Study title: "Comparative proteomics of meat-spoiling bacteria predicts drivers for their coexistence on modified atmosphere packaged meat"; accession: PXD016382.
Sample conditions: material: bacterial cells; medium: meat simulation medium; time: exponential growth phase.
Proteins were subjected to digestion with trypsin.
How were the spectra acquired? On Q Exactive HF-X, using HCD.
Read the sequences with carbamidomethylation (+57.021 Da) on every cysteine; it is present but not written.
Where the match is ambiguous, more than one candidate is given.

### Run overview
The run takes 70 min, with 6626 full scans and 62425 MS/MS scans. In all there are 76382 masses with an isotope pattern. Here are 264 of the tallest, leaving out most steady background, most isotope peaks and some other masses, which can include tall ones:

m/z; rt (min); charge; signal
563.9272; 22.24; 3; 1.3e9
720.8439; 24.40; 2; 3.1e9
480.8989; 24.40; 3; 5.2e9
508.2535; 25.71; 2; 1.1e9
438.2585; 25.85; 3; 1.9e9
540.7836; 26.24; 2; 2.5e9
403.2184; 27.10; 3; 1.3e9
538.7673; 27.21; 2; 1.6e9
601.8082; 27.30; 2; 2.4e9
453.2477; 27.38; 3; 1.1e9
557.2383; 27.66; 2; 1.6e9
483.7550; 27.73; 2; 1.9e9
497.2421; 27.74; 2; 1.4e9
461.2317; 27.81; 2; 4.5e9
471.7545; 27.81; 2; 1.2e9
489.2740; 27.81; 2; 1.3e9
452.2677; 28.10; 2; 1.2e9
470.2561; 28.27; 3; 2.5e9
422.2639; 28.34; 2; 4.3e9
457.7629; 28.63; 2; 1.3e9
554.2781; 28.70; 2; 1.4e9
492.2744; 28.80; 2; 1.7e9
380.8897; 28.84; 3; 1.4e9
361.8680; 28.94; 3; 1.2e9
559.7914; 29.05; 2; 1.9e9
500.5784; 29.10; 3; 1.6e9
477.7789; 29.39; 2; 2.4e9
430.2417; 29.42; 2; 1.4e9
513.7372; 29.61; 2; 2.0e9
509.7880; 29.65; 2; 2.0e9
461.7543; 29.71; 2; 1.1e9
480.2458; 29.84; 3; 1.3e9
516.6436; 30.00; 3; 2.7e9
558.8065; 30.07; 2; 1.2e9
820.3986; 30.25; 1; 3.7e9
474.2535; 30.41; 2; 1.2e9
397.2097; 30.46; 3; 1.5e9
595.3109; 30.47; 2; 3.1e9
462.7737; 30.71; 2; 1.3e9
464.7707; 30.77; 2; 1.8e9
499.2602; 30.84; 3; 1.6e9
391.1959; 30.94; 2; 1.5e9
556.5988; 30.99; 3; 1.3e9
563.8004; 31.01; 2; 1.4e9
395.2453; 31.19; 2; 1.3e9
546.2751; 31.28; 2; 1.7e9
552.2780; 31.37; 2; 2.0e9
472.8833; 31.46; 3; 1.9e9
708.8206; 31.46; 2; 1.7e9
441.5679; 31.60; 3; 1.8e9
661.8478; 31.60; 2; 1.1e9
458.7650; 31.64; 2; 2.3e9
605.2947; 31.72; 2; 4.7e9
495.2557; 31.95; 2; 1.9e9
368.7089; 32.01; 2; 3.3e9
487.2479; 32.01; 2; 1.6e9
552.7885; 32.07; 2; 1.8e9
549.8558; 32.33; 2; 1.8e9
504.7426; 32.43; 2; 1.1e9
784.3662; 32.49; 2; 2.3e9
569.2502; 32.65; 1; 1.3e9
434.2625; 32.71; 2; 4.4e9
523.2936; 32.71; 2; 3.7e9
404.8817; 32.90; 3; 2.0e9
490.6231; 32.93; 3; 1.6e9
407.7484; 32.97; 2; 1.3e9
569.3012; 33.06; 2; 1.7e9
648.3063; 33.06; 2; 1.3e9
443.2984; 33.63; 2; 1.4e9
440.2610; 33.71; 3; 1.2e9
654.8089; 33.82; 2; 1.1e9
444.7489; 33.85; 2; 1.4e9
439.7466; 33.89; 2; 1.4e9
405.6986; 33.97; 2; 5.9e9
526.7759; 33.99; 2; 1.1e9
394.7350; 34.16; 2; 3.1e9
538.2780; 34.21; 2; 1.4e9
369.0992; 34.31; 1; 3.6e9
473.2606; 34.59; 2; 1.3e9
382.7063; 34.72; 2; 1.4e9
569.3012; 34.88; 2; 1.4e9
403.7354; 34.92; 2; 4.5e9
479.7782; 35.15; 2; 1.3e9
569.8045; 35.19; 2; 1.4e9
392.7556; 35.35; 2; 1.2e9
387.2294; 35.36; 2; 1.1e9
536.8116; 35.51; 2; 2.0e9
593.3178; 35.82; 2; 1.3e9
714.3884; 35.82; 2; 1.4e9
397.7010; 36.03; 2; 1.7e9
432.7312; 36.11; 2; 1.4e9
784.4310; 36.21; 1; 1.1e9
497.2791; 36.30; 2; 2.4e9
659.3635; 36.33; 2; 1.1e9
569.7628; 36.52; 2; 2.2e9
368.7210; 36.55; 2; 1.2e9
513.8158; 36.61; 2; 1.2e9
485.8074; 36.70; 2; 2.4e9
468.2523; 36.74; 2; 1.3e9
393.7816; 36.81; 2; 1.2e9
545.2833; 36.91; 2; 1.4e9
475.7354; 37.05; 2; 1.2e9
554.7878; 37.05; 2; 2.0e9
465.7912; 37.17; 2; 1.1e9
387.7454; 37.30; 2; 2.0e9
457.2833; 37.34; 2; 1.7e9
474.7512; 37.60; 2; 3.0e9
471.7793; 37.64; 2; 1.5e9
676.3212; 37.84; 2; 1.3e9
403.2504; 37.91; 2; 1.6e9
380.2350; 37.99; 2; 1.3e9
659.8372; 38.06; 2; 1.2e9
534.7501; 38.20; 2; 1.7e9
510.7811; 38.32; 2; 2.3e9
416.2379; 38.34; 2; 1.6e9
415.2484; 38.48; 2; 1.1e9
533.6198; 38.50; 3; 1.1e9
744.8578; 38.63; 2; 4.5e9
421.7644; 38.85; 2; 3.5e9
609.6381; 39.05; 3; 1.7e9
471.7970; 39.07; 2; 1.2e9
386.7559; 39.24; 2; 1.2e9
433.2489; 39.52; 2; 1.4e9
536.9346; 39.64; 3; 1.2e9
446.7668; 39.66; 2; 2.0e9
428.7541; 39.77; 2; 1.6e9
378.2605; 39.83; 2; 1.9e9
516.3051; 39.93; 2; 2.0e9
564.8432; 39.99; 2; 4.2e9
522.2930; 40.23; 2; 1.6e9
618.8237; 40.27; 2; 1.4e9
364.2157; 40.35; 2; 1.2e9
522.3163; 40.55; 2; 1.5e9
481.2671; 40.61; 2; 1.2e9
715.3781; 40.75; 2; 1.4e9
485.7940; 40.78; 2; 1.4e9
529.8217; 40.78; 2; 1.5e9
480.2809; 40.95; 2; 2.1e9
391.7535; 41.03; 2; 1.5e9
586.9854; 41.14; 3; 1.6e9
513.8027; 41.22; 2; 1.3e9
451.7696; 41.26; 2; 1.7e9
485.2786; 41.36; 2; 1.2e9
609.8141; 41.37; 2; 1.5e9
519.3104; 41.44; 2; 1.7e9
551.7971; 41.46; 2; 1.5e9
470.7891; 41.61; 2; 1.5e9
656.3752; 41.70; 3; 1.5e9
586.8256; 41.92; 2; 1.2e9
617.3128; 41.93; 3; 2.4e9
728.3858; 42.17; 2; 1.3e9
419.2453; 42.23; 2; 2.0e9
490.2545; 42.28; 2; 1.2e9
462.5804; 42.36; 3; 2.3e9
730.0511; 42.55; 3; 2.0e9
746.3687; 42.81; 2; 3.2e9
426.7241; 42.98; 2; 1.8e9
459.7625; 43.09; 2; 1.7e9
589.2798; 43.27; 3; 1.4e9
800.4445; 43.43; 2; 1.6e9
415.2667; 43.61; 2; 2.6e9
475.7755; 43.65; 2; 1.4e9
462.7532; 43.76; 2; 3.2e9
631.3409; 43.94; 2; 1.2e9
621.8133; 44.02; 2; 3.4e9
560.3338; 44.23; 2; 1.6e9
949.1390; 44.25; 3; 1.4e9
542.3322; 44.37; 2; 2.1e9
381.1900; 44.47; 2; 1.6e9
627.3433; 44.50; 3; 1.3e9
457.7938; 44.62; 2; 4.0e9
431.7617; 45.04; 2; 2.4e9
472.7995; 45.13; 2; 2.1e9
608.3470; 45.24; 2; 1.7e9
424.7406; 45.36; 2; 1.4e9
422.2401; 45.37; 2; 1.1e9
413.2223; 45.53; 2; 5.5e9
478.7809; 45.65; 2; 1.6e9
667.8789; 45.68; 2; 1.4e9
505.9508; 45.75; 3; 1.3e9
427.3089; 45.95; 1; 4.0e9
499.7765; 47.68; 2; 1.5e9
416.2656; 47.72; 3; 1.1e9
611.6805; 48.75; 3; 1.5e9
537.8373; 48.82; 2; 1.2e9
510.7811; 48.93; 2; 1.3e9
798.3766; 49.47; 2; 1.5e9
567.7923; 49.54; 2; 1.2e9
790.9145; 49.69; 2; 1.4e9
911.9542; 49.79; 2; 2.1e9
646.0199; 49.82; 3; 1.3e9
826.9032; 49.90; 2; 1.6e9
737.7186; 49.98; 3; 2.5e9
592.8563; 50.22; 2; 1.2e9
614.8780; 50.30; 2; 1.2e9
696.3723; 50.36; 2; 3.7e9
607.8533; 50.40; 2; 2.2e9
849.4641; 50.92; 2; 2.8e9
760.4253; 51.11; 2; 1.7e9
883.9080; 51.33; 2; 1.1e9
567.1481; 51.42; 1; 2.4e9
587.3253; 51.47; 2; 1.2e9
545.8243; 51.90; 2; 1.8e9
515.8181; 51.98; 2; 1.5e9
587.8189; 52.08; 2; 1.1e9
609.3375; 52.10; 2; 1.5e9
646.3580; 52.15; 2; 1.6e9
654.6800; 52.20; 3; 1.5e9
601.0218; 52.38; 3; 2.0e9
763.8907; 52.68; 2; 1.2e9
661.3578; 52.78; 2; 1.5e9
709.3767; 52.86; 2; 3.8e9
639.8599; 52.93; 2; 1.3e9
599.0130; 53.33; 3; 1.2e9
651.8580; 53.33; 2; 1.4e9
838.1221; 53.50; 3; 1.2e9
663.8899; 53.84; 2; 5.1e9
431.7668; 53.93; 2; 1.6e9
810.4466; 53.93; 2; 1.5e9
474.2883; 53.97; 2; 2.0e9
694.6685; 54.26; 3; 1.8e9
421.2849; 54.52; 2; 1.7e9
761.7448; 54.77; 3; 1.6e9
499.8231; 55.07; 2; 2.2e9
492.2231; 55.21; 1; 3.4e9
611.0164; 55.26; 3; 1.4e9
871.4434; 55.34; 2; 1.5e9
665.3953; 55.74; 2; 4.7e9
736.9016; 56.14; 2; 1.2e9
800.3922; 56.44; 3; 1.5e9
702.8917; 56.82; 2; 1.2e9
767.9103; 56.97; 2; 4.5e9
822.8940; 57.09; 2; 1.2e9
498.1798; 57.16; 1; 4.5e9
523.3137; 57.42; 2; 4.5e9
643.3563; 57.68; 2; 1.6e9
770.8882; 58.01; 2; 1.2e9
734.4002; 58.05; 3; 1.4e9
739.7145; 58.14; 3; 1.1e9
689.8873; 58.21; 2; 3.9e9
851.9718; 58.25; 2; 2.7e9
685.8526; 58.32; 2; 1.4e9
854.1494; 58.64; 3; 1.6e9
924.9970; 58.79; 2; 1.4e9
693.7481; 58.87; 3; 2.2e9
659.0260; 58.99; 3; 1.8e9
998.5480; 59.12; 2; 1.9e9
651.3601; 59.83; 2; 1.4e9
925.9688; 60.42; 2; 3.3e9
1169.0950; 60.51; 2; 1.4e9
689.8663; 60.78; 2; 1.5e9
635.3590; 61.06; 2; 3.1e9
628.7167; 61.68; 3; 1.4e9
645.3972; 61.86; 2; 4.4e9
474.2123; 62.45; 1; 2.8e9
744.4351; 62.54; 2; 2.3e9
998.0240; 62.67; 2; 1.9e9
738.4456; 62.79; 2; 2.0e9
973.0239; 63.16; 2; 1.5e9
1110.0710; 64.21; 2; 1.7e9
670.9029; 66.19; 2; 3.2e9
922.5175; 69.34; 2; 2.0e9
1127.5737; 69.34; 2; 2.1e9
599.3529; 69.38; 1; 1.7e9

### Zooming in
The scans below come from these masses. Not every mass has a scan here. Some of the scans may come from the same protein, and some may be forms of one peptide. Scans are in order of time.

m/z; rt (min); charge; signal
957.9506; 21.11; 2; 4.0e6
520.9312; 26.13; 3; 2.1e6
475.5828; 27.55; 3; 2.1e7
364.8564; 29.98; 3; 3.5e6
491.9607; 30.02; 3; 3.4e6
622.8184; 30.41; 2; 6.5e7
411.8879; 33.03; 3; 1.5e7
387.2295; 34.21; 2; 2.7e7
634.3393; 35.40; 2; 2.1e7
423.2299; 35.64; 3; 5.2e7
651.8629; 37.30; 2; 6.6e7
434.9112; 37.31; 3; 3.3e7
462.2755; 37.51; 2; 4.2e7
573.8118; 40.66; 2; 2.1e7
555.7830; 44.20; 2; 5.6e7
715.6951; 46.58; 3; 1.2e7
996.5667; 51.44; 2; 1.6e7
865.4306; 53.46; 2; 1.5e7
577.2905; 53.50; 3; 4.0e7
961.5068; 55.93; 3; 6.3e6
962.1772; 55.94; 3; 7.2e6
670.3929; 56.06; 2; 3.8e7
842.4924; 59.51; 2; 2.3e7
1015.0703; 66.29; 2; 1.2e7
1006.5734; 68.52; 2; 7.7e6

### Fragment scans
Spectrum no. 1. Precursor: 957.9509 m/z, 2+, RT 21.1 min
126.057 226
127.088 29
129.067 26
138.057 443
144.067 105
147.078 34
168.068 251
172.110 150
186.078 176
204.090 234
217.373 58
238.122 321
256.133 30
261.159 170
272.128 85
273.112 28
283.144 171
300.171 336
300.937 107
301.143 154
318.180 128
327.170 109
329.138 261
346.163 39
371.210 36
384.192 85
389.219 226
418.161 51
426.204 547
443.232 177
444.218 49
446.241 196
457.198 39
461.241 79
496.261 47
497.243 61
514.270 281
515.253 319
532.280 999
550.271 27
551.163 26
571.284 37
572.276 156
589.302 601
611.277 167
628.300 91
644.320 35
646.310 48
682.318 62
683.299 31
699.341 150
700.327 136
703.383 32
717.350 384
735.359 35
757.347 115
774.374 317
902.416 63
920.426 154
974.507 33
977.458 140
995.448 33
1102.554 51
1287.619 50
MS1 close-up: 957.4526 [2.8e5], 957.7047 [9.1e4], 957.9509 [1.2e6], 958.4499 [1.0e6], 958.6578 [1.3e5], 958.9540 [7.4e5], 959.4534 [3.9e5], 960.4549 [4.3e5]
Annotation: no assignments
ID: unknown

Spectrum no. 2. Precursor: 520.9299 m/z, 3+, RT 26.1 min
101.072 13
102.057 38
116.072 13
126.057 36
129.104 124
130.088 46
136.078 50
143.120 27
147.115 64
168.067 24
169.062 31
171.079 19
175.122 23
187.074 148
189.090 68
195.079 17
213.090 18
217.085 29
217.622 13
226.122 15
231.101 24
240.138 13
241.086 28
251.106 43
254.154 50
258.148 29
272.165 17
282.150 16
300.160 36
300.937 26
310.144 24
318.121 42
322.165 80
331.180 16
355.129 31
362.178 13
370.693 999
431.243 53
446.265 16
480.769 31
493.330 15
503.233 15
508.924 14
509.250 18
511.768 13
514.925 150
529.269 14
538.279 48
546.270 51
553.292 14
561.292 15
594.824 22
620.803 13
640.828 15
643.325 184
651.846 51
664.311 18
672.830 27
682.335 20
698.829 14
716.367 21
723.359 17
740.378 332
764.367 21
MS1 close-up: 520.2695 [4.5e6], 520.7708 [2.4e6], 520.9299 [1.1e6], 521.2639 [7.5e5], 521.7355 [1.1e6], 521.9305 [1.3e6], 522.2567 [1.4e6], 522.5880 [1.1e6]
Annotation:
147.115: y1+ +K
446.265: y4+ +GLE
561.292: y5+ +D
480.769: y8++ +RKD
538.279: y9++ +D
594.824: y10++ +L
651.846: y11++ +N
716.367: y12++ +E
129.104: y1-H2O+
130.088: y1-NH3+
258.148: y2-H2O+
529.269: y9-H2O++
643.325: y11-NH3++
241.086: b2-H2O+
355.129: b3-H2O+
698.829: b12-H2O++
102.057: a1+
231.101: a2+
514.925: precursor-H2O+++
282.150: int GLE-H2O
300.160: int GLE
ID: EENLDRKDDGLEK
Chance of being right: 99%
Source protein: Ribonuclease Y (rny, A0AAW9JNU4)

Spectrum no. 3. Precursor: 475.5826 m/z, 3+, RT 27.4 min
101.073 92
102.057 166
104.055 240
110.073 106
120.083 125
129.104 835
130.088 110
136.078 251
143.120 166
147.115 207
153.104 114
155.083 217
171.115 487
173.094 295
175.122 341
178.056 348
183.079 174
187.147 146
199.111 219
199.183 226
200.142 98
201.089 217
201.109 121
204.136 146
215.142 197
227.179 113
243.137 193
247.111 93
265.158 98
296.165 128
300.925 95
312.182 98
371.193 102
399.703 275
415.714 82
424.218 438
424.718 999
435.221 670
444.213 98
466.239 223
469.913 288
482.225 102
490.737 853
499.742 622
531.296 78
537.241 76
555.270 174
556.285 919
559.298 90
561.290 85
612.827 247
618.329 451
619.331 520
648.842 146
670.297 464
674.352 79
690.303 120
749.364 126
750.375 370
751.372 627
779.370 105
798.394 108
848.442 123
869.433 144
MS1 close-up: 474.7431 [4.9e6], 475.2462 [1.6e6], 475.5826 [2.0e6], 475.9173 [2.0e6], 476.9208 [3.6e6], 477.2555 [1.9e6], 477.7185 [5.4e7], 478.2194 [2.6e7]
Annotation:
175.122: y1+ +R
312.182: y2+ +H
555.270: y4+ +EN
670.297: y5+ +D
798.394: y6+ +K
399.703: y6++
869.433: y7+ +A
435.221: y7++
499.742: y8++ +E
556.285: y9++ +L
371.193: y9+++
612.827: y10++ +L
201.089: b2+ +EA
490.737: y8-H2O++
183.079: b2-H2O+
296.165: b3-H2O+
102.057: a1+
173.094: a2+
444.213: int EAKD
110.073: imm(H)
ID: EALLEAKDENHR
Chance of being right: 99%
Source protein: Ribonuclease Y (rny, A0AAW9JNU4)

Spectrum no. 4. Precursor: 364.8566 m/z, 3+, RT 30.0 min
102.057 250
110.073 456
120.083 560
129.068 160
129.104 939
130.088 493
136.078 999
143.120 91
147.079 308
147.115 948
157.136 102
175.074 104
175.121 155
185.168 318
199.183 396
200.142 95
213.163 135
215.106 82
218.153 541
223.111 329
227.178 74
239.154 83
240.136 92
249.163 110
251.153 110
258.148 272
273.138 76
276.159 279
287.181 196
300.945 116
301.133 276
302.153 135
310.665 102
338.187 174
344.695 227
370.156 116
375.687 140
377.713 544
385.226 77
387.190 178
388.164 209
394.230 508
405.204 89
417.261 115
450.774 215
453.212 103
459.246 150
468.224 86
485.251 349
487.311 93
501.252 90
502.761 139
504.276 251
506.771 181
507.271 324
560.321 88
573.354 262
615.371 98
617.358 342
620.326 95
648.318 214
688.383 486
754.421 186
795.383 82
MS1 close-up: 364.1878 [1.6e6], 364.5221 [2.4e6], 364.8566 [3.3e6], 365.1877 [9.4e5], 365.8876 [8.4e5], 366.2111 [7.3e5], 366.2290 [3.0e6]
Annotation:
147.115: y1+ +K
276.159: y2+ +E
405.204: y3+ +E
504.276: y4+ +V
617.358: y5+ +L
754.421: y6+ +H
377.713: y6++
459.246: y7++ +Y
502.761: y8++ +S
175.074: b2+ +SS
129.104: y1-H2O+
130.088: y1-NH3+
258.148: y2-H2O+
387.190: y3-H2O+
147.079: a2+
370.156: int SYH-H2O
388.164: int SYH
501.252: int SYHL
102.057: imm(E)
110.073: imm(H)
136.078: imm(Y)
ID: SSYHLVEEK picked at isotope +1
Chance of being right: 90%
Source protein: Gfo/Idh/MocA family oxidoreductase (RAK27_11270, A0AAW9K3D4)

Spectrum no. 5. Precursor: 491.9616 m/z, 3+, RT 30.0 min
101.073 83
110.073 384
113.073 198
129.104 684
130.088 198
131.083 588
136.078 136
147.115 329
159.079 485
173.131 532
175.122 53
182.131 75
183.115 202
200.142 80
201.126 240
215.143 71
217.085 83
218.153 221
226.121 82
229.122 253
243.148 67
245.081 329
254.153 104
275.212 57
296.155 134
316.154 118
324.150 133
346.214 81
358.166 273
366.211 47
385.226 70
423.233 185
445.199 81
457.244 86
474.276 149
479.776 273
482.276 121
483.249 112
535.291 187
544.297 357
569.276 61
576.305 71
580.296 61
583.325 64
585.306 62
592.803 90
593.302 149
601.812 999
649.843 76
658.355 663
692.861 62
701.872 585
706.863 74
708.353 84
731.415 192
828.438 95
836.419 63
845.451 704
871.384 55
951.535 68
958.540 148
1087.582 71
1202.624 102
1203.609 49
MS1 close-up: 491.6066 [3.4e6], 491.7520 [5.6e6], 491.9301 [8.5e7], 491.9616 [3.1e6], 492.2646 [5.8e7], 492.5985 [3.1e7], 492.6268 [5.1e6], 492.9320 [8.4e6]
Annotation: no assignments
ID: unidentified

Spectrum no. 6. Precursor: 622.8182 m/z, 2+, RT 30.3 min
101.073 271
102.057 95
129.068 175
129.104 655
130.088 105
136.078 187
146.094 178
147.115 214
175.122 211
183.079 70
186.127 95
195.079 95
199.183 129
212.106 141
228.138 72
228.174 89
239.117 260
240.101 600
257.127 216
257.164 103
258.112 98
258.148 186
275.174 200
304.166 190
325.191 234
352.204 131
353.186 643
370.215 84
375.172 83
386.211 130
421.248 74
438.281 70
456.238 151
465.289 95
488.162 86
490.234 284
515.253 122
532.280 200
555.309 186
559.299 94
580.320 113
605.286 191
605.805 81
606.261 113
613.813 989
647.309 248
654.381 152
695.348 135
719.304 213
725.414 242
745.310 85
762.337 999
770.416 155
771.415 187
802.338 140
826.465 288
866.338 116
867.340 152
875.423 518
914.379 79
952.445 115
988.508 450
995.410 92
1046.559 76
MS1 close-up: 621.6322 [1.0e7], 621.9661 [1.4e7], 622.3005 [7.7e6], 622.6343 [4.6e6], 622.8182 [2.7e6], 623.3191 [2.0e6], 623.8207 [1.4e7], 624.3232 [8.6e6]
Annotation:
147.115: y1+ +K
275.174: y2+ +Q
532.280: y4+ +QE
647.309: y5+ +D
762.337: y6+ +D
875.423: y7+ +I
988.508: y8+ +L
257.127: b2+ +QQ
370.215: b3+ +L
129.104: y1-H2O+
130.088: y1-NH3+
257.164: y2-H2O+
258.148: y2-NH3+
386.211: y3-H2O+
515.253: y4-NH3+
745.310: y6-NH3+
239.117: b2-H2O+
240.101: b2-NH3+
352.204: b3-H2O+
353.186: b3-NH3+
465.289: b4-H2O+
580.320: b5-H2O+
695.348: b6-H2O+
952.445: b8-H2O+
101.073: a1+
613.813: precursor-H2O++
258.112: int QE
102.057: imm(E)
ID: QQLIDDQEQK
Chance of being right: 99%
Source protein: Ribonuclease Y (rny, A0AAW9JNU4)

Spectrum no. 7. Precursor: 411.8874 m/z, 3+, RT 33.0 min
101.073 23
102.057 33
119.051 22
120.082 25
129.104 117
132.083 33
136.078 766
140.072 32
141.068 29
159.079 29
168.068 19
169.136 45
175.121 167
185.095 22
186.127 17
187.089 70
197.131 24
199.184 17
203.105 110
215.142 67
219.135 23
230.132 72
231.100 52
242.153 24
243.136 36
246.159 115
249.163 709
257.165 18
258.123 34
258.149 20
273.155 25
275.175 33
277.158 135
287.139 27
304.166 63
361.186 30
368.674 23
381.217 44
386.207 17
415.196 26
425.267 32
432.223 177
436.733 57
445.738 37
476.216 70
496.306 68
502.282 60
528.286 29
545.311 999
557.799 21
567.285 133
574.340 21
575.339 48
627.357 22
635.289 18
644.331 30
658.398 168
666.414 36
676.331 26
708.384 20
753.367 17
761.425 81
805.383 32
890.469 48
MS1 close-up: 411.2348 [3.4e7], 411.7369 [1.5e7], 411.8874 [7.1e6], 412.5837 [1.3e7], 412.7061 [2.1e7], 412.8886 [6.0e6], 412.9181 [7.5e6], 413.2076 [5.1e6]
Annotation:
175.121: y1+ +R
304.166: y2+ +E
761.425: y6+
381.217: y6++
890.469: y7+ +E
445.738: y7++
502.282: y8++ +I
231.100: b2+ +TE
287.139: y2-NH3+
436.733: y7-H2O++
557.799: y9-H2O++
203.105: a2+
102.057: imm(E)
ID: TEIESELKER
Chance of being right: 90%
Source protein: Ribonuclease Y (rny, A0AAW9JNU4)
Likely also present: ADLKESIDDAR/3 at m/z 411.55, with y2+ 246.159, y3+ 361.186, y4+ 476.216, b6+ 644.331, y6+ 676.331, y7+ 805.383

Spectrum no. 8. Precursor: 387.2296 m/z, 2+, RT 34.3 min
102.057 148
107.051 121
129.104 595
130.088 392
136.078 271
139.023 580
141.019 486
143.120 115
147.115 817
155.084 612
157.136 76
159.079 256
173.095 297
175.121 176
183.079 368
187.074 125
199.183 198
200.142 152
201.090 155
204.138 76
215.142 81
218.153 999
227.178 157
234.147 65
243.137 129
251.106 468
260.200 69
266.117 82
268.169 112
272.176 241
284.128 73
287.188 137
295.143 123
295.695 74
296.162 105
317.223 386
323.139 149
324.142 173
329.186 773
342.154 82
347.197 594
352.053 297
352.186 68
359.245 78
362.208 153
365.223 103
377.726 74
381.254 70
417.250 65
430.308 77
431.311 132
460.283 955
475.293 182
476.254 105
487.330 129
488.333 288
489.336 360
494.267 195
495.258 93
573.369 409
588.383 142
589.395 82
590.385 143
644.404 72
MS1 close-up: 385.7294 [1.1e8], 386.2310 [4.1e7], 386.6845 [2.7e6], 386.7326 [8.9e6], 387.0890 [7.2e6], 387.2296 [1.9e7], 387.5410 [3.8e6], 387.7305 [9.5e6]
Against scan 3, this peptide measures about 651.28 Da lighter. Recurring here: that scan's b2+. Shifted by that mass, divided by the ion's charge: scan 3's y6+ to 147.115 (y1+ here), y7+ to 218.153 (y2+ here), y10++ to 287.188 (y5++ here).
Annotation:
147.115: y1+ +K
218.153: y2+ +A
347.197: y3+ +E
460.283: y4+ +L
573.369: y5+ +L
287.188: y5++
644.404: y6+ +A
201.090: b2+ +EA
129.104: y1-H2O+
130.088: y1-NH3+
200.142: y2-H2O+
329.186: y3-H2O+
183.079: b2-H2O+
296.162: b3-H2O+
102.057: a1+
173.095: a2+
199.183: int LL-CO
215.142: int LE-CO
227.178: int LL
243.137: int LE
ID: EALLEAK
Chance of being right: 70%
Close rivals: EAIIEAK 30%
Source protein: Ribonuclease Y (rny, A0AAW9JNU4)

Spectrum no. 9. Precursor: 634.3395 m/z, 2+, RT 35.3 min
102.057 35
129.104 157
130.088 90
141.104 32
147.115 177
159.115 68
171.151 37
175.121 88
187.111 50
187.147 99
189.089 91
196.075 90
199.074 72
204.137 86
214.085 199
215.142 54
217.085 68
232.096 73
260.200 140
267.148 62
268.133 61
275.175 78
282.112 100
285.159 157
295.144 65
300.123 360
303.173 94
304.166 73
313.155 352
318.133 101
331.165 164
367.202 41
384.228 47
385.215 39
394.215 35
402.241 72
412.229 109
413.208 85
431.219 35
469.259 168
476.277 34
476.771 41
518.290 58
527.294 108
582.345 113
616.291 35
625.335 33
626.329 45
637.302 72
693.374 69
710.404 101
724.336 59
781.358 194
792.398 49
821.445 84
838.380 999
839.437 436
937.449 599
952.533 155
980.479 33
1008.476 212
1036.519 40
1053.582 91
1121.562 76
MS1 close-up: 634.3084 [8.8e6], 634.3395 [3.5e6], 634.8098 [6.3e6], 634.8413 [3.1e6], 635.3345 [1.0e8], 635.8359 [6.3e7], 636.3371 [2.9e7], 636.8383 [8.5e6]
Annotation:
147.115: y1+ +K
260.200: y2+ +L
476.277: y4+ +SE
792.398: b6+
1008.476: b8+ +SE
1121.562: b9+ +L
129.104: y1-H2O+
130.088: y1-NH3+
431.219: b7-H2O++
980.479: a8+
625.335: precursor-H2O++
102.057: imm(E)
ID: YRTEIESELK
Chance of being right: 90%
Source protein: Ribonuclease Y (rny, A0AAW9JNU4)
Likely also present: GSSVVGGSGFEER/2 at m/z 634.31, with y1+ 175.121, b3+ 232.096, y2+ 304.166, b4+ 331.165, y5+ 637.302, y6+ 724.336, y7+ 781.358, y8+ 838.380, y9+ 937.449, y10+ 1036.519

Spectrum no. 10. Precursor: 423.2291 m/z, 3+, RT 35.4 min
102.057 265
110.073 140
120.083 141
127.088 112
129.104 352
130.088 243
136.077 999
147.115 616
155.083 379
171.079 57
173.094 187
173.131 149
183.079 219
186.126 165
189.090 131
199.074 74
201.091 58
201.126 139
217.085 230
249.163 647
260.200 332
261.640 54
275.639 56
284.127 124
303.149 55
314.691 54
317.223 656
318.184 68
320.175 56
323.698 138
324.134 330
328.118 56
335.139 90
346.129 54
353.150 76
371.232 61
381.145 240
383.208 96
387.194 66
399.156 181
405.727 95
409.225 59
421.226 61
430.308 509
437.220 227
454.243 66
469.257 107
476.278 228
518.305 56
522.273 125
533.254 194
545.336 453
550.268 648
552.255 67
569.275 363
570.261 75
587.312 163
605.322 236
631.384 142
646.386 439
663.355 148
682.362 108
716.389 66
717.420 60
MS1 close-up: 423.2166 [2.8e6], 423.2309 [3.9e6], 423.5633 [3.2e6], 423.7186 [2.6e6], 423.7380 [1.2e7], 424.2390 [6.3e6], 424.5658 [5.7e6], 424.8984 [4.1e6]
The same neutral mass as scan 9, at another charge and at about the same time. Recurring here: scan 9's y1+, y2+ and y4+.
Annotation:
147.115: y1+ +K
260.200: y2+ +L
476.278: y4+ +SE
605.322: y5+ +E
320.175: b2+ +YR
421.226: b3+ +T
550.268: b4+ +E
275.639: b4++
663.355: b5+ +I
129.104: y1-H2O+
130.088: y1-NH3+
371.232: y3-H2O+
587.312: y5-H2O+
303.149: b2-NH3+
522.273: a4+
328.118: int ESE-H2O
346.129: int ESE
102.057: imm(E)
136.077: imm(Y)
ID: YRTEIESELK
Chance of being right: 99%
Source protein: Ribonuclease Y (rny, A0AAW9JNU4)
Likely also present: YIDAHLN/2 at m/z 423.22, with y3+ 383.208, y4+ 454.243, y5+ 569.275, y6+ 682.362

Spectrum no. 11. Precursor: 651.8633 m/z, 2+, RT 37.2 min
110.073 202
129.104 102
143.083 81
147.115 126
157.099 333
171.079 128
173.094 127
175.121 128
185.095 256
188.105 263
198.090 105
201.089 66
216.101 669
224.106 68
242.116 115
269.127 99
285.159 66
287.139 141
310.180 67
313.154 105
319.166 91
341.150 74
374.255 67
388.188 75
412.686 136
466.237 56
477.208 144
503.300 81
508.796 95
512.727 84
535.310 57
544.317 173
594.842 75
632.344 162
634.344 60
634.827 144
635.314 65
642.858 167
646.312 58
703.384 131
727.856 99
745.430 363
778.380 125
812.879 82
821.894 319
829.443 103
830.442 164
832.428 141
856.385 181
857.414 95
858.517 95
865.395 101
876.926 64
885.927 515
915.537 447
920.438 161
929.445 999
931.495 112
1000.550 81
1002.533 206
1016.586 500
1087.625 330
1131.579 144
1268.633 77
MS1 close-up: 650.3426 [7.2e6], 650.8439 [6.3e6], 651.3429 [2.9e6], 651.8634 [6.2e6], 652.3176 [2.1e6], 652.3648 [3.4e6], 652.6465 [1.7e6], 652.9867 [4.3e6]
Annotation:
175.121: y1+ +R
374.255: y3+ +AK
503.300: y4+ +E
632.344: y5+ +E
745.430: y6+ +L
858.517: y7+ +I
915.537: y8+ +G
1016.586: y9+ +T
508.796: y9++
1087.625: y10+ +A
544.317: y10++
594.842: y11++ +T
216.101: b2+ +NT
287.139: b3+ +A
388.188: b4+ +T
535.310: y10-H2O++
198.090: b2-H2O+
269.127: b3-H2O+
188.105: a2+
642.858: precursor-H2O++
173.094: int TA
201.089: int EA
ID: NTATGILEEAKR
Chance of being right: 99%
Source protein: Ribonuclease Y (rny, A0AAW9JNU4)

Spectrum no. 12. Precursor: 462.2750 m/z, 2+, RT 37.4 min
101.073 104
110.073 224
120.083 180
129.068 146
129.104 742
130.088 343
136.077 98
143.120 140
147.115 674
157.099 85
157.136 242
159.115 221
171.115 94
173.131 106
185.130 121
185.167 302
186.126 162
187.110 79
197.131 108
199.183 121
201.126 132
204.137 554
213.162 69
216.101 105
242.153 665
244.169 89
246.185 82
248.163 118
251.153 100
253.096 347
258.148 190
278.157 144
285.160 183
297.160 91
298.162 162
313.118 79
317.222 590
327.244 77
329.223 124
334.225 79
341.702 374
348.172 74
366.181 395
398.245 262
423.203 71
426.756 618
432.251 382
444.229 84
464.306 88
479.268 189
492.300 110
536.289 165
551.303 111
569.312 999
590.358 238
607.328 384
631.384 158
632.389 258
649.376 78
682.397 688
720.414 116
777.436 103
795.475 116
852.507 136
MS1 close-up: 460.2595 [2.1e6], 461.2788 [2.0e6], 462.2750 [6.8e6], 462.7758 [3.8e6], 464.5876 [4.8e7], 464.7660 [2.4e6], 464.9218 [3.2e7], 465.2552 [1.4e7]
Annotation:
147.115: y1+ +K
204.137: y2+ +G
317.222: y3+ +I
432.251: y4+ +D
569.312: y5+ +H
285.160: y5++
682.397: y6+ +L
341.702: y6++
398.245: y7++ +L
852.507: y8+ +G
426.756: y8++
129.068: b2+ +AG
242.153: b3+ +L
492.300: b5+ +LH
607.328: b6+ +D
720.414: b7+ +I
777.436: b8+ +G
129.104: y1-H2O+
130.088: y1-NH3+
186.126: y2-H2O+
187.110: y2-NH3+
551.303: y5-H2O+
101.073: a2+
464.306: a5+
143.120: int GL-CO
171.115: int GL
251.153: int LH
253.096: int HD
366.181: int LHD
423.203: int HDIG
479.268: int LLHD
110.073: imm(H)
ID: AGLLHDIGK
Chance of being right: 85%
Close rivals: AGLIHDIGK 10%
Source protein: Ribonuclease Y (rny, A0AAW9JNU4)

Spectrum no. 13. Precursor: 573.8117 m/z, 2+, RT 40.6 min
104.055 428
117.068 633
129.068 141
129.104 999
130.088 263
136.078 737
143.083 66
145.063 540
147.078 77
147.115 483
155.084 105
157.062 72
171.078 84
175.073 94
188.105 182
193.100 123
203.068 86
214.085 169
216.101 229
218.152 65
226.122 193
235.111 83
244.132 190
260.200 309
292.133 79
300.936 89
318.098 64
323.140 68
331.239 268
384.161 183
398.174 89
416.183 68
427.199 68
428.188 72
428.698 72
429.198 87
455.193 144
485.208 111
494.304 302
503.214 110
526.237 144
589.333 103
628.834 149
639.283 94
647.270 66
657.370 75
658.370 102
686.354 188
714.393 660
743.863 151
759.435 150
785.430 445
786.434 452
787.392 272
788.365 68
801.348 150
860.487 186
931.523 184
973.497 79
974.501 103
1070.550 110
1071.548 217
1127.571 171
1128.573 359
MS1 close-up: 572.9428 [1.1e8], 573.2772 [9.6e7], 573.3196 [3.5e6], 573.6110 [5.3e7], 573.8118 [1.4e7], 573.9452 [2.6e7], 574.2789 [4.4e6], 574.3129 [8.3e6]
Relative to scan 11, the neutral mass is about 156.10 Da lighter. Shared peaks include that scan's b2+. Shifted by that mass: that scan's y3+ to 218.152 (y2+ here), y6+ to 589.333 (y5+ here), y8+ to 759.435 (y7+ here), y9+ to 860.487 (y8+ here), y10+ to 931.523 (y9+ here).
Annotation:
147.115: y1+ +K
218.152: y2+ +A
589.333: y5+ +LEE
759.435: y7+ +GI
860.487: y8+ +T
931.523: y9+ +A
216.101: b2+ +NT
129.104: y1-H2O+
130.088: y1-NH3+
427.199: b5-H2O+
428.188: b5-NH3+
188.105: a2+
ID: NTATGILEEAK
Chance of being right: 90%
Source protein: Ribonuclease Y (rny, A0AAW9JNU4)
Likely also present: GSSDDKGPGMAGYYALK/3 at m/z 572.94, with b2+ 145.063, y2+ 260.200, y3+ 331.239, y4+ 494.304, b7+ 647.270, y5+ 657.370, y6+ 714.393, y7+ 785.430, b9+ 801.348, y9+ 973.497, y10+ 1070.550, y11+ 1127.571

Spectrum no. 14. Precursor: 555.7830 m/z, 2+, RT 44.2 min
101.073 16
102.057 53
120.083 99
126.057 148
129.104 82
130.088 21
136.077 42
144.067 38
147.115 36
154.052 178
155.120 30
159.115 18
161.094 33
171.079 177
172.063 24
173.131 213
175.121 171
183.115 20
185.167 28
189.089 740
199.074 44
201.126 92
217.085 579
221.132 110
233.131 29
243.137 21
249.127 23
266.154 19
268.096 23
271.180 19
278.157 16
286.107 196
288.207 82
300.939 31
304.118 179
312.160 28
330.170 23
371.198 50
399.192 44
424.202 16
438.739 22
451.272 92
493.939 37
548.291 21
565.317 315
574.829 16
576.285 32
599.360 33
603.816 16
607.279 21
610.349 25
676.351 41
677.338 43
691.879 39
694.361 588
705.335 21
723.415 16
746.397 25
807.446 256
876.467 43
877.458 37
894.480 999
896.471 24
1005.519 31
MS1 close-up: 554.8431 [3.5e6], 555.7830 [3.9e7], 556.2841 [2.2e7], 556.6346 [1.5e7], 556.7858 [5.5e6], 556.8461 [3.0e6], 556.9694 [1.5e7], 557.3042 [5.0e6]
Annotation:
175.121: y1+ +R
288.207: y2+ +I
451.272: y3+ +Y
565.317: y4+ +N
694.361: y5+ +E
807.446: y6+ +L
894.480: y7+ +S
217.085: b2+ +SE
304.118: b3+ +S
271.180: y2-NH3+
548.291: y4-NH3+
676.351: y5-H2O+
677.338: y5-NH3+
876.467: y7-H2O+
877.458: y7-NH3+
438.739: y7-H2O++
1005.519: y8-H2O+
199.074: b2-H2O+
286.107: b3-H2O+
399.192: b4-H2O+
189.089: a2+
173.131: int SL-CO
183.115: int SL-H2O
201.126: int SL
243.137: int LE
312.160: int ESL-H2O
330.170: int ESL
102.057: imm(E)
136.077: imm(Y)
ID: SESLENYIR
Chance of being right: 99%
Source protein: Ribonuclease Y (rny, A0AAW9JNU4)

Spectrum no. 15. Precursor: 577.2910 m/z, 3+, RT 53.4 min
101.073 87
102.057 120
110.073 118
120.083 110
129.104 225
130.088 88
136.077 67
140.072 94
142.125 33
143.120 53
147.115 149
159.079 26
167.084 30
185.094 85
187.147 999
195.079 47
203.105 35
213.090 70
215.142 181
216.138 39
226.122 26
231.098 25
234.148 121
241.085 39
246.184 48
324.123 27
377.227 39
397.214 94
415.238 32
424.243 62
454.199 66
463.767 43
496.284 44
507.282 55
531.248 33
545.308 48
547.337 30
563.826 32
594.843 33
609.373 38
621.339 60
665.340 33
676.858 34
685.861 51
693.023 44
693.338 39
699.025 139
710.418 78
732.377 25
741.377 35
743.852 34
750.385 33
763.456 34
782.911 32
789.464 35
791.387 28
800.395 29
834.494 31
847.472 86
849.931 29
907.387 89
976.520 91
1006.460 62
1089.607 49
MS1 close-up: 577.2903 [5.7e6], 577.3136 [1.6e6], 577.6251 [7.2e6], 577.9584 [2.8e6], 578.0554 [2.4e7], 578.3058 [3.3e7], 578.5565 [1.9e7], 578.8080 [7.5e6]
Annotation:
147.115: y1+ +K
246.184: y2+ +V
377.227: y3+ +M
547.337: y5+ +AV
789.464: y7+ +EL
463.767: y8++ +H
507.282: y9++ +S
563.826: y10++ +L
621.339: y11++ +D
685.861: y12++ +E
750.385: y13++ +E
231.098: b2+ +ET
129.104: y1-H2O+
130.088: y1-NH3+
676.858: y12-H2O++
741.377: y13-H2O++
213.090: b2-H2O+
102.057: a1+
203.105: a2+
110.073: imm(H)
ID: ETEEDLSHELAVMVK
Chance of being right: 99%
Source protein: Ribonuclease Y (rny, A0AAW9JNU4)

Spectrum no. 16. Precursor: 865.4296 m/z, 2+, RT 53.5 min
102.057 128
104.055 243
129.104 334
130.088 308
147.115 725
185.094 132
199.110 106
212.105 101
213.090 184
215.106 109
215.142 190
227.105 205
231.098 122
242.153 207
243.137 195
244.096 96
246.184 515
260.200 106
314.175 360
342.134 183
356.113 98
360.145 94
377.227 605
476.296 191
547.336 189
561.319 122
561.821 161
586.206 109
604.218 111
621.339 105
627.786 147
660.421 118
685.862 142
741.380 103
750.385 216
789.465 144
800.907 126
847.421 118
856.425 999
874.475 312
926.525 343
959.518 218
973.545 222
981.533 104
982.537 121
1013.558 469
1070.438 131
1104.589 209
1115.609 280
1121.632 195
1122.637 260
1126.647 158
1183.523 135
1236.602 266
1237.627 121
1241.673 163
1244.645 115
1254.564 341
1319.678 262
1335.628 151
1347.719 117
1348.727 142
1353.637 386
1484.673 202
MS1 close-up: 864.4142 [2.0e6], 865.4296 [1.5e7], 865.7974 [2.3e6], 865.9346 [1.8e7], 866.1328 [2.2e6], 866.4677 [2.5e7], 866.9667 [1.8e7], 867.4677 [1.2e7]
The same neutral mass as scan 15, at another charge and at about the same time. Shared peaks include that scan's y1+, y2+, y3+, y5+, y7+, y11++, y12++ and y13++.
Annotation:
147.115: y1+ +K
246.184: y2+ +V
377.227: y3+ +M
476.296: y4+ +V
547.336: y5+ +A
660.421: y6+ +L
789.465: y7+ +E
926.525: y8+ +H
1013.558: y9+ +S
1126.647: y10+ +L
1241.673: y11+ +D
621.339: y11++
685.862: y12++ +E
750.385: y13++ +E
800.907: y14++ +T
231.098: b2+ +ET
360.145: b3+ +E
604.218: b5+ +ED
1070.438: b9+
1183.523: b10+ +L
1254.564: b11+ +A
627.786: b11++
1353.637: b12+ +V
1484.673: b13+ +M
129.104: y1-H2O+
130.088: y1-NH3+
741.380: y13-H2O++
213.090: b2-H2O+
342.134: b3-H2O+
586.206: b5-H2O+
1335.628: b12-H2O+
102.057: a1+
856.425: precursor-H2O++
215.142: int EL-CO
243.137: int EL
314.175: int ELA
104.055: imm(M)
ID: ETEEDLSHELAVMVK
Chance of being right: 99%
Source protein: Ribonuclease Y (rny, A0AAW9JNU4)

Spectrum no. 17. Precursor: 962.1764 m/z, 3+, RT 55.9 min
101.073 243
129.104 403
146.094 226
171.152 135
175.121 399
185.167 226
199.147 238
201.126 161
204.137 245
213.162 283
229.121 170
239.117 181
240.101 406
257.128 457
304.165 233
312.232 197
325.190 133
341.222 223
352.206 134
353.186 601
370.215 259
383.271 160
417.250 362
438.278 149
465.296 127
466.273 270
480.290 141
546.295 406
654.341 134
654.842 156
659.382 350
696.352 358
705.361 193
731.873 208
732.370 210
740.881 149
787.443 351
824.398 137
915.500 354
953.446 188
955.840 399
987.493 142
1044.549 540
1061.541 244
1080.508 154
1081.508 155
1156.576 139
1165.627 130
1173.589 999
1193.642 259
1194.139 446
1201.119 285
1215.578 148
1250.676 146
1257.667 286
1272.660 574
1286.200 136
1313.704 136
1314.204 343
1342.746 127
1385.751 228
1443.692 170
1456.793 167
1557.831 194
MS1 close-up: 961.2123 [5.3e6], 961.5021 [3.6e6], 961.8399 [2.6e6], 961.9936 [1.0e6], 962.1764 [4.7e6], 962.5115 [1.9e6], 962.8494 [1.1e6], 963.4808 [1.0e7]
Annotation:
175.121: y1+ +R
304.165: y2+ +E
417.250: y3+ +L
546.295: y4+ +E
659.382: y5+ +L
787.443: y6+ +Q
915.500: y7+ +Q
1044.549: y8+ +E
1173.589: y9+ +E
1272.660: y10+ +V
1385.751: y11+ +L
1456.793: y12+ +A
1557.831: y13+ +T
1313.704: y22++
257.128: b2+ +QQ
370.215: b3+ +L
1156.576: y9-NH3+
239.117: b2-H2O+
240.101: b2-NH3+
352.206: b3-H2O+
353.186: b3-NH3+
466.273: b4-NH3+
824.398: b7-NH3+
953.446: b8-NH3+
1080.508: b9-H2O+
1081.508: b9-NH3+
654.341: b11-H2O++
654.842: b11-NH3++
705.361: b12-NH3++
740.881: b13-NH3++
101.073: a1+
955.840: precursor-NH3+++
185.167: int LV-CO
201.126: int VT
213.162: int LV
229.121: int ID
1314.204: y22++ isotope
ID: QQLIDDQEQKVTALVEEQQLELER picked at isotope +2
Chance of being right: 90%
Source protein: Ribonuclease Y (rny, A0AAW9JNU4)

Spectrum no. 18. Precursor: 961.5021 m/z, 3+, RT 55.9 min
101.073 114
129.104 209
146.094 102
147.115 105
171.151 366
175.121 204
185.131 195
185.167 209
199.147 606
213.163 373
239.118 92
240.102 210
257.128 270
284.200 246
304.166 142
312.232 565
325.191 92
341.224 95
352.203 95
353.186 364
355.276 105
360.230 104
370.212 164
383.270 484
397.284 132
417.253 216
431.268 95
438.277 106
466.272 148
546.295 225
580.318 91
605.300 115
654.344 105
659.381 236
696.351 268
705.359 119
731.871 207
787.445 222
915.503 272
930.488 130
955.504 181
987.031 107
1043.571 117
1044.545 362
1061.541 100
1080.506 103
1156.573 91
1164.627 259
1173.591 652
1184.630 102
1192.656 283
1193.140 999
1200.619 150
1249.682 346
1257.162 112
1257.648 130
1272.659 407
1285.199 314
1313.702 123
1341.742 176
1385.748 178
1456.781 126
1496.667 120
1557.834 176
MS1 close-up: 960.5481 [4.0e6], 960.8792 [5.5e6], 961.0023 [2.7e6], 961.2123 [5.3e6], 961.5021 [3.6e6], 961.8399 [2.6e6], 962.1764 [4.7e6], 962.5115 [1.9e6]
Annotation:
175.121: y1+ +R
304.166: y2+ +E
417.253: y3+ +L
546.295: y4+ +E
659.381: y5+ +L
787.445: y6+ +Q
915.503: y7+ +Q
1044.545: y8+ +E
1173.591: y9+ +E
1272.659: y10+ +V
1385.748: y11+ +L
1456.781: y12+ +A
1557.834: y13+ +T
1200.619: y20++
1257.162: y21++ +I
1313.702: y22++ +L
257.128: b2+ +QQ
370.212: b3+ +L
1156.573: y9-NH3+
239.118: b2-H2O+
240.102: b2-NH3+
352.203: b3-H2O+
353.186: b3-NH3+
466.272: b4-NH3+
580.318: b5-H2O+
1080.506: b9-H2O+
605.300: b10-NH3++
654.344: b11-H2O++
705.359: b12-NH3++
101.073: a1+
955.504: precursor-H2O+++
185.131: int AL
185.167: int LV-CO
213.163: int LV
284.200: int ALV
ID: QQLIDDQEQKVTALVEEQQLELER
Chance of being right: 90%
Source protein: Ribonuclease Y (rny, A0AAW9JNU4)

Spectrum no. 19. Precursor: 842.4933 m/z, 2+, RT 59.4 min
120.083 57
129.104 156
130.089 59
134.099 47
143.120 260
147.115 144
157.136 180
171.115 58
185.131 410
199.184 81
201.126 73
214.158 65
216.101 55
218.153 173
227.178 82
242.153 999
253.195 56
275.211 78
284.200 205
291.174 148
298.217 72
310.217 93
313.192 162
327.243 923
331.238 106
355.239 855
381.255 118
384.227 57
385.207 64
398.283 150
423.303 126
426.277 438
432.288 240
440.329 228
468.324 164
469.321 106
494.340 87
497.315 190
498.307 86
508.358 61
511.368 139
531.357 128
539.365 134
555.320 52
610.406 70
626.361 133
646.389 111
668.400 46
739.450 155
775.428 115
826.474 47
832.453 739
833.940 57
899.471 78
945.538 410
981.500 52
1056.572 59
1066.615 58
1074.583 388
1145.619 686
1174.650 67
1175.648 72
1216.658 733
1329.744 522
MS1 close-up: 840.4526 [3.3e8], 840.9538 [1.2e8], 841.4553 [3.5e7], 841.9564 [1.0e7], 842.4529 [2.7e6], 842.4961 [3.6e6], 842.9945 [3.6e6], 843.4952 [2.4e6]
Annotation:
147.115: y1+ +K
218.153: y2+ +A
331.238: y3+ +L
432.288: y4+ +T
531.357: y5+ +V
646.389: y6+ +D
775.428: y7+ +E
832.453: y8+ +G
945.538: y9+ +L
1074.583: y10+ +E
1145.619: y11+ +A
1216.658: y12+ +A
1329.744: y13+ +L
185.131: b2+ +LA
242.153: b3+ +G
355.239: b4+ +I
468.324: b5+ +L
539.365: b6+ +A
610.406: b7+ +A
739.450: b8+ +E
129.104: y1-H2O+
130.089: y1-NH3+
201.126: y2-NH3+
1056.572: y10-H2O+
157.136: a2+
214.158: a3+
327.243: a4+
440.329: a5+
511.368: a6+
143.120: int GI-CO
171.115: int GI
199.184: int IL-CO
227.178: int IL
284.200: int GIL
298.217: int ILA
ID: LAGILAAELGEDVTLAK
Chance of being right: 99%
Source protein: Ribonuclease Y (rny, A0AAW9JNU4)

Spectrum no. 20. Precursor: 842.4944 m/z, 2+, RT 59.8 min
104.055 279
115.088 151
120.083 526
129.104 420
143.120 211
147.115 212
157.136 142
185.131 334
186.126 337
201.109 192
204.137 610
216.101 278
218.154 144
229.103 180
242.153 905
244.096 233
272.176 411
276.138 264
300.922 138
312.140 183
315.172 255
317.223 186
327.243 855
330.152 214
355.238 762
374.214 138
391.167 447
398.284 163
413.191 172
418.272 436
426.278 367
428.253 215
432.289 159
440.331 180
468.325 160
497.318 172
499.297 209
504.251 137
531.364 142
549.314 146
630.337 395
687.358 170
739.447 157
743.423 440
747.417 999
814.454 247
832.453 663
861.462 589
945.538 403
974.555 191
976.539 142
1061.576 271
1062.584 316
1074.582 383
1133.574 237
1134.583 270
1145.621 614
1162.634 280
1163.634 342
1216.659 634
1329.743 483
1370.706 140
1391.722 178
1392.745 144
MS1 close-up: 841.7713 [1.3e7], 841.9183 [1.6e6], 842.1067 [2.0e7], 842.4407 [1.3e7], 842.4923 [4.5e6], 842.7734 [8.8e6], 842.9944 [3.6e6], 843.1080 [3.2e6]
The same precursor as scan 19 and at about the same time. Shared peaks include that scan's y2+, y4+, y8+, y9+, y10+, y11+, y12+ and y13+.
Annotation:
147.115: y1+ +K
218.154: y2+ +A
432.289: y4+ +TL
832.453: y8+
945.538: y9+ +L
1074.582: y10+ +E
1145.621: y11+ +A
1216.659: y12+ +A
1329.743: y13+ +L
185.131: b2+ +LA
242.153: b3+ +G
355.238: b4+ +I
468.325: b5+ +L
739.447: b8+ +AAE
129.104: y1-H2O+
157.136: a2+
327.243: a4+
440.331: a5+
ID: LAGILAAELGEDVTLAK
Chance of being right: 99%
Source protein: Ribonuclease Y (rny, A0AAW9JNU4)

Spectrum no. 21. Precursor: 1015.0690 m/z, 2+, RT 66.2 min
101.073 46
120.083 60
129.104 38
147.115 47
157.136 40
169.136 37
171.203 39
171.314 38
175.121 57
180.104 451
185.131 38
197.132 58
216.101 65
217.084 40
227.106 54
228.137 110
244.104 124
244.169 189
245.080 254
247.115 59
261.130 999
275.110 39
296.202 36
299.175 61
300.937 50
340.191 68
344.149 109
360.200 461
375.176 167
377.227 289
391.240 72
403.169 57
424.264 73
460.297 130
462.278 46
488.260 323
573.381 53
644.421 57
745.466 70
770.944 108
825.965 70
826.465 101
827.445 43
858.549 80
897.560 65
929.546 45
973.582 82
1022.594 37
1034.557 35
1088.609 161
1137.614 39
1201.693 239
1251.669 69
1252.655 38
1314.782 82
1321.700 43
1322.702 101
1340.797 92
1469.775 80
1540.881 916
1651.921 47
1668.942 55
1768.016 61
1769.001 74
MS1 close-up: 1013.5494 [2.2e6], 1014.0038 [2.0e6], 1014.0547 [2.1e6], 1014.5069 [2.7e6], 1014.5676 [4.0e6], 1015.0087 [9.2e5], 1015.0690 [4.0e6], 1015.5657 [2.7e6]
Annotation:
175.121: y1+ +R
460.297: y4+ +TLA
573.381: y5+ +I
644.421: y6+ +A
745.466: y7+ +T
858.549: y8+ +L
973.582: y9+ +D
1088.609: y10+ +D
1201.693: y11+ +I
1314.782: y12+ +I
1540.881: y14+ +PE
770.944: y14++
1668.942: y15+ +Q
1768.016: y16+ +V
261.130: b2+ +IM[Oxidation]
360.200: b3+ +V
488.260: b4+ +Q
827.445: b7+ +PEI
1651.921: y15-NH3+
825.965: y15-H2O++
826.465: y15-NH3++
197.132: b2-CH4SO+
296.202: b3-CH4SO+
424.264: b4-CH4SO+
157.136: int AI-CO
185.131: int AI
227.106: int PE
228.137: int VQ
247.115: int M[Oxidation]V
340.191: int PEI
344.149: int IDD
375.176: int M[Oxidation]VQ
101.073: imm(Q)
ID: IM[Oxidation]VQPEIIDDLTAITLAR picked at isotope +1
Chance of being right: 99%
Source protein: Ribonuclease Y (rny, A0AAW9JNU4)

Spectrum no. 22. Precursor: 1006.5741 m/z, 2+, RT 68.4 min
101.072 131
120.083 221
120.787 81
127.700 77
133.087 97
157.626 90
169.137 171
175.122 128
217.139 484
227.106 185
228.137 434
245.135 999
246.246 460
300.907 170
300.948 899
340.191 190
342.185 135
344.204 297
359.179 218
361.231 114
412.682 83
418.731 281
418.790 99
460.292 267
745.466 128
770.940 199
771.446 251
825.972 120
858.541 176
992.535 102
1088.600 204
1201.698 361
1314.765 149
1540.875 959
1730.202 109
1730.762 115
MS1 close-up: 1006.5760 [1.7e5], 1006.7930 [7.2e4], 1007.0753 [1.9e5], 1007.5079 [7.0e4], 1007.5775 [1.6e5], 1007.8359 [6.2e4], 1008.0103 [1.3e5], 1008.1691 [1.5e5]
Annotation:
175.122: y1+ +R
460.292: y4+ +TLA
745.466: y7+ +TAI
858.541: y8+ +L
1088.600: y10+ +DD
1201.698: y11+ +I
1314.765: y12+ +I
1540.875: y14+ +PE
770.940: y14++
245.135: b2+ +IM
344.204: b3+ +V
825.972: y15-H2O++
217.139: a2+
227.106: int PE
228.137: int VQ
340.191: int PEI
359.179: int MVQ
101.072: imm(Q)
771.446: y14++ isotope
ID: IMVQPEIIDDLTAITLAR
Chance of being right: 99%
Source protein: Ribonuclease Y (rny, A0AAW9JNU4)

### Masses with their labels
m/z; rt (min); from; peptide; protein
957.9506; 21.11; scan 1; no label; -
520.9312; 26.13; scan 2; EENLDRKDDGLEK; rny
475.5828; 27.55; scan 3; EALLEAKDENHR; rny
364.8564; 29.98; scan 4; SSYHLVEEK picked at isotope +1; Gfo/Idh/MocA family oxidoreductase (A0AAW9K3D4)
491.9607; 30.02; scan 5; no label; -
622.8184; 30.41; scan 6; QQLIDDQEQK; rny
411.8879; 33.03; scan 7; TEIESELKER; rny
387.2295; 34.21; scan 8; EALLEAK (I or L uncertain); rny
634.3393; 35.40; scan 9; YRTEIESELK; rny
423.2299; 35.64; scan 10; YRTEIESELK; rny
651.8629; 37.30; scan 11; NTATGILEEAKR; rny
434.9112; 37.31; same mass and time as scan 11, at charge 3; NTATGILEEAKR; rny
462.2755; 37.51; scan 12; AGLLHDIGK; rny
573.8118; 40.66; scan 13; NTATGILEEAK; rny
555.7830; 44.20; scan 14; SESLENYIR; rny
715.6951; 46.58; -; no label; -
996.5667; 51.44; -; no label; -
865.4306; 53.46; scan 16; ETEEDLSHELAVMVK; rny
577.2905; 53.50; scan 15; ETEEDLSHELAVMVK; rny
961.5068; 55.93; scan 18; QQLIDDQEQKVTALVEEQQLELER; rny
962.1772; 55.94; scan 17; QQLIDDQEQKVTALVEEQQLELER picked at isotope +2; rny
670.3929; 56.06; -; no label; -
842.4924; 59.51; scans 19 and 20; LAGILAAELGEDVTLAK; rny
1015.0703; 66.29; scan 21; IM[Oxidation]VQPEIIDDLTAITLAR picked at isotope +1; rny
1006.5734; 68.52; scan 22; IMVQPEIIDDLTAITLAR; rny

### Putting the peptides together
- Scans 2, 3, 6, 7, 8, 9, 10, 11, 12, 13, 14, 15, 16, 17, 18, 19, 20, 21 and 22: 14 peptides of Ribonuclease Y (rny, A0AAW9JNU4). These scans cover residues 36-47, 55-78, 93-105, 121-144, 160-174, 344-360, 362-370, 433-441 and 470-487 of its 518 residues.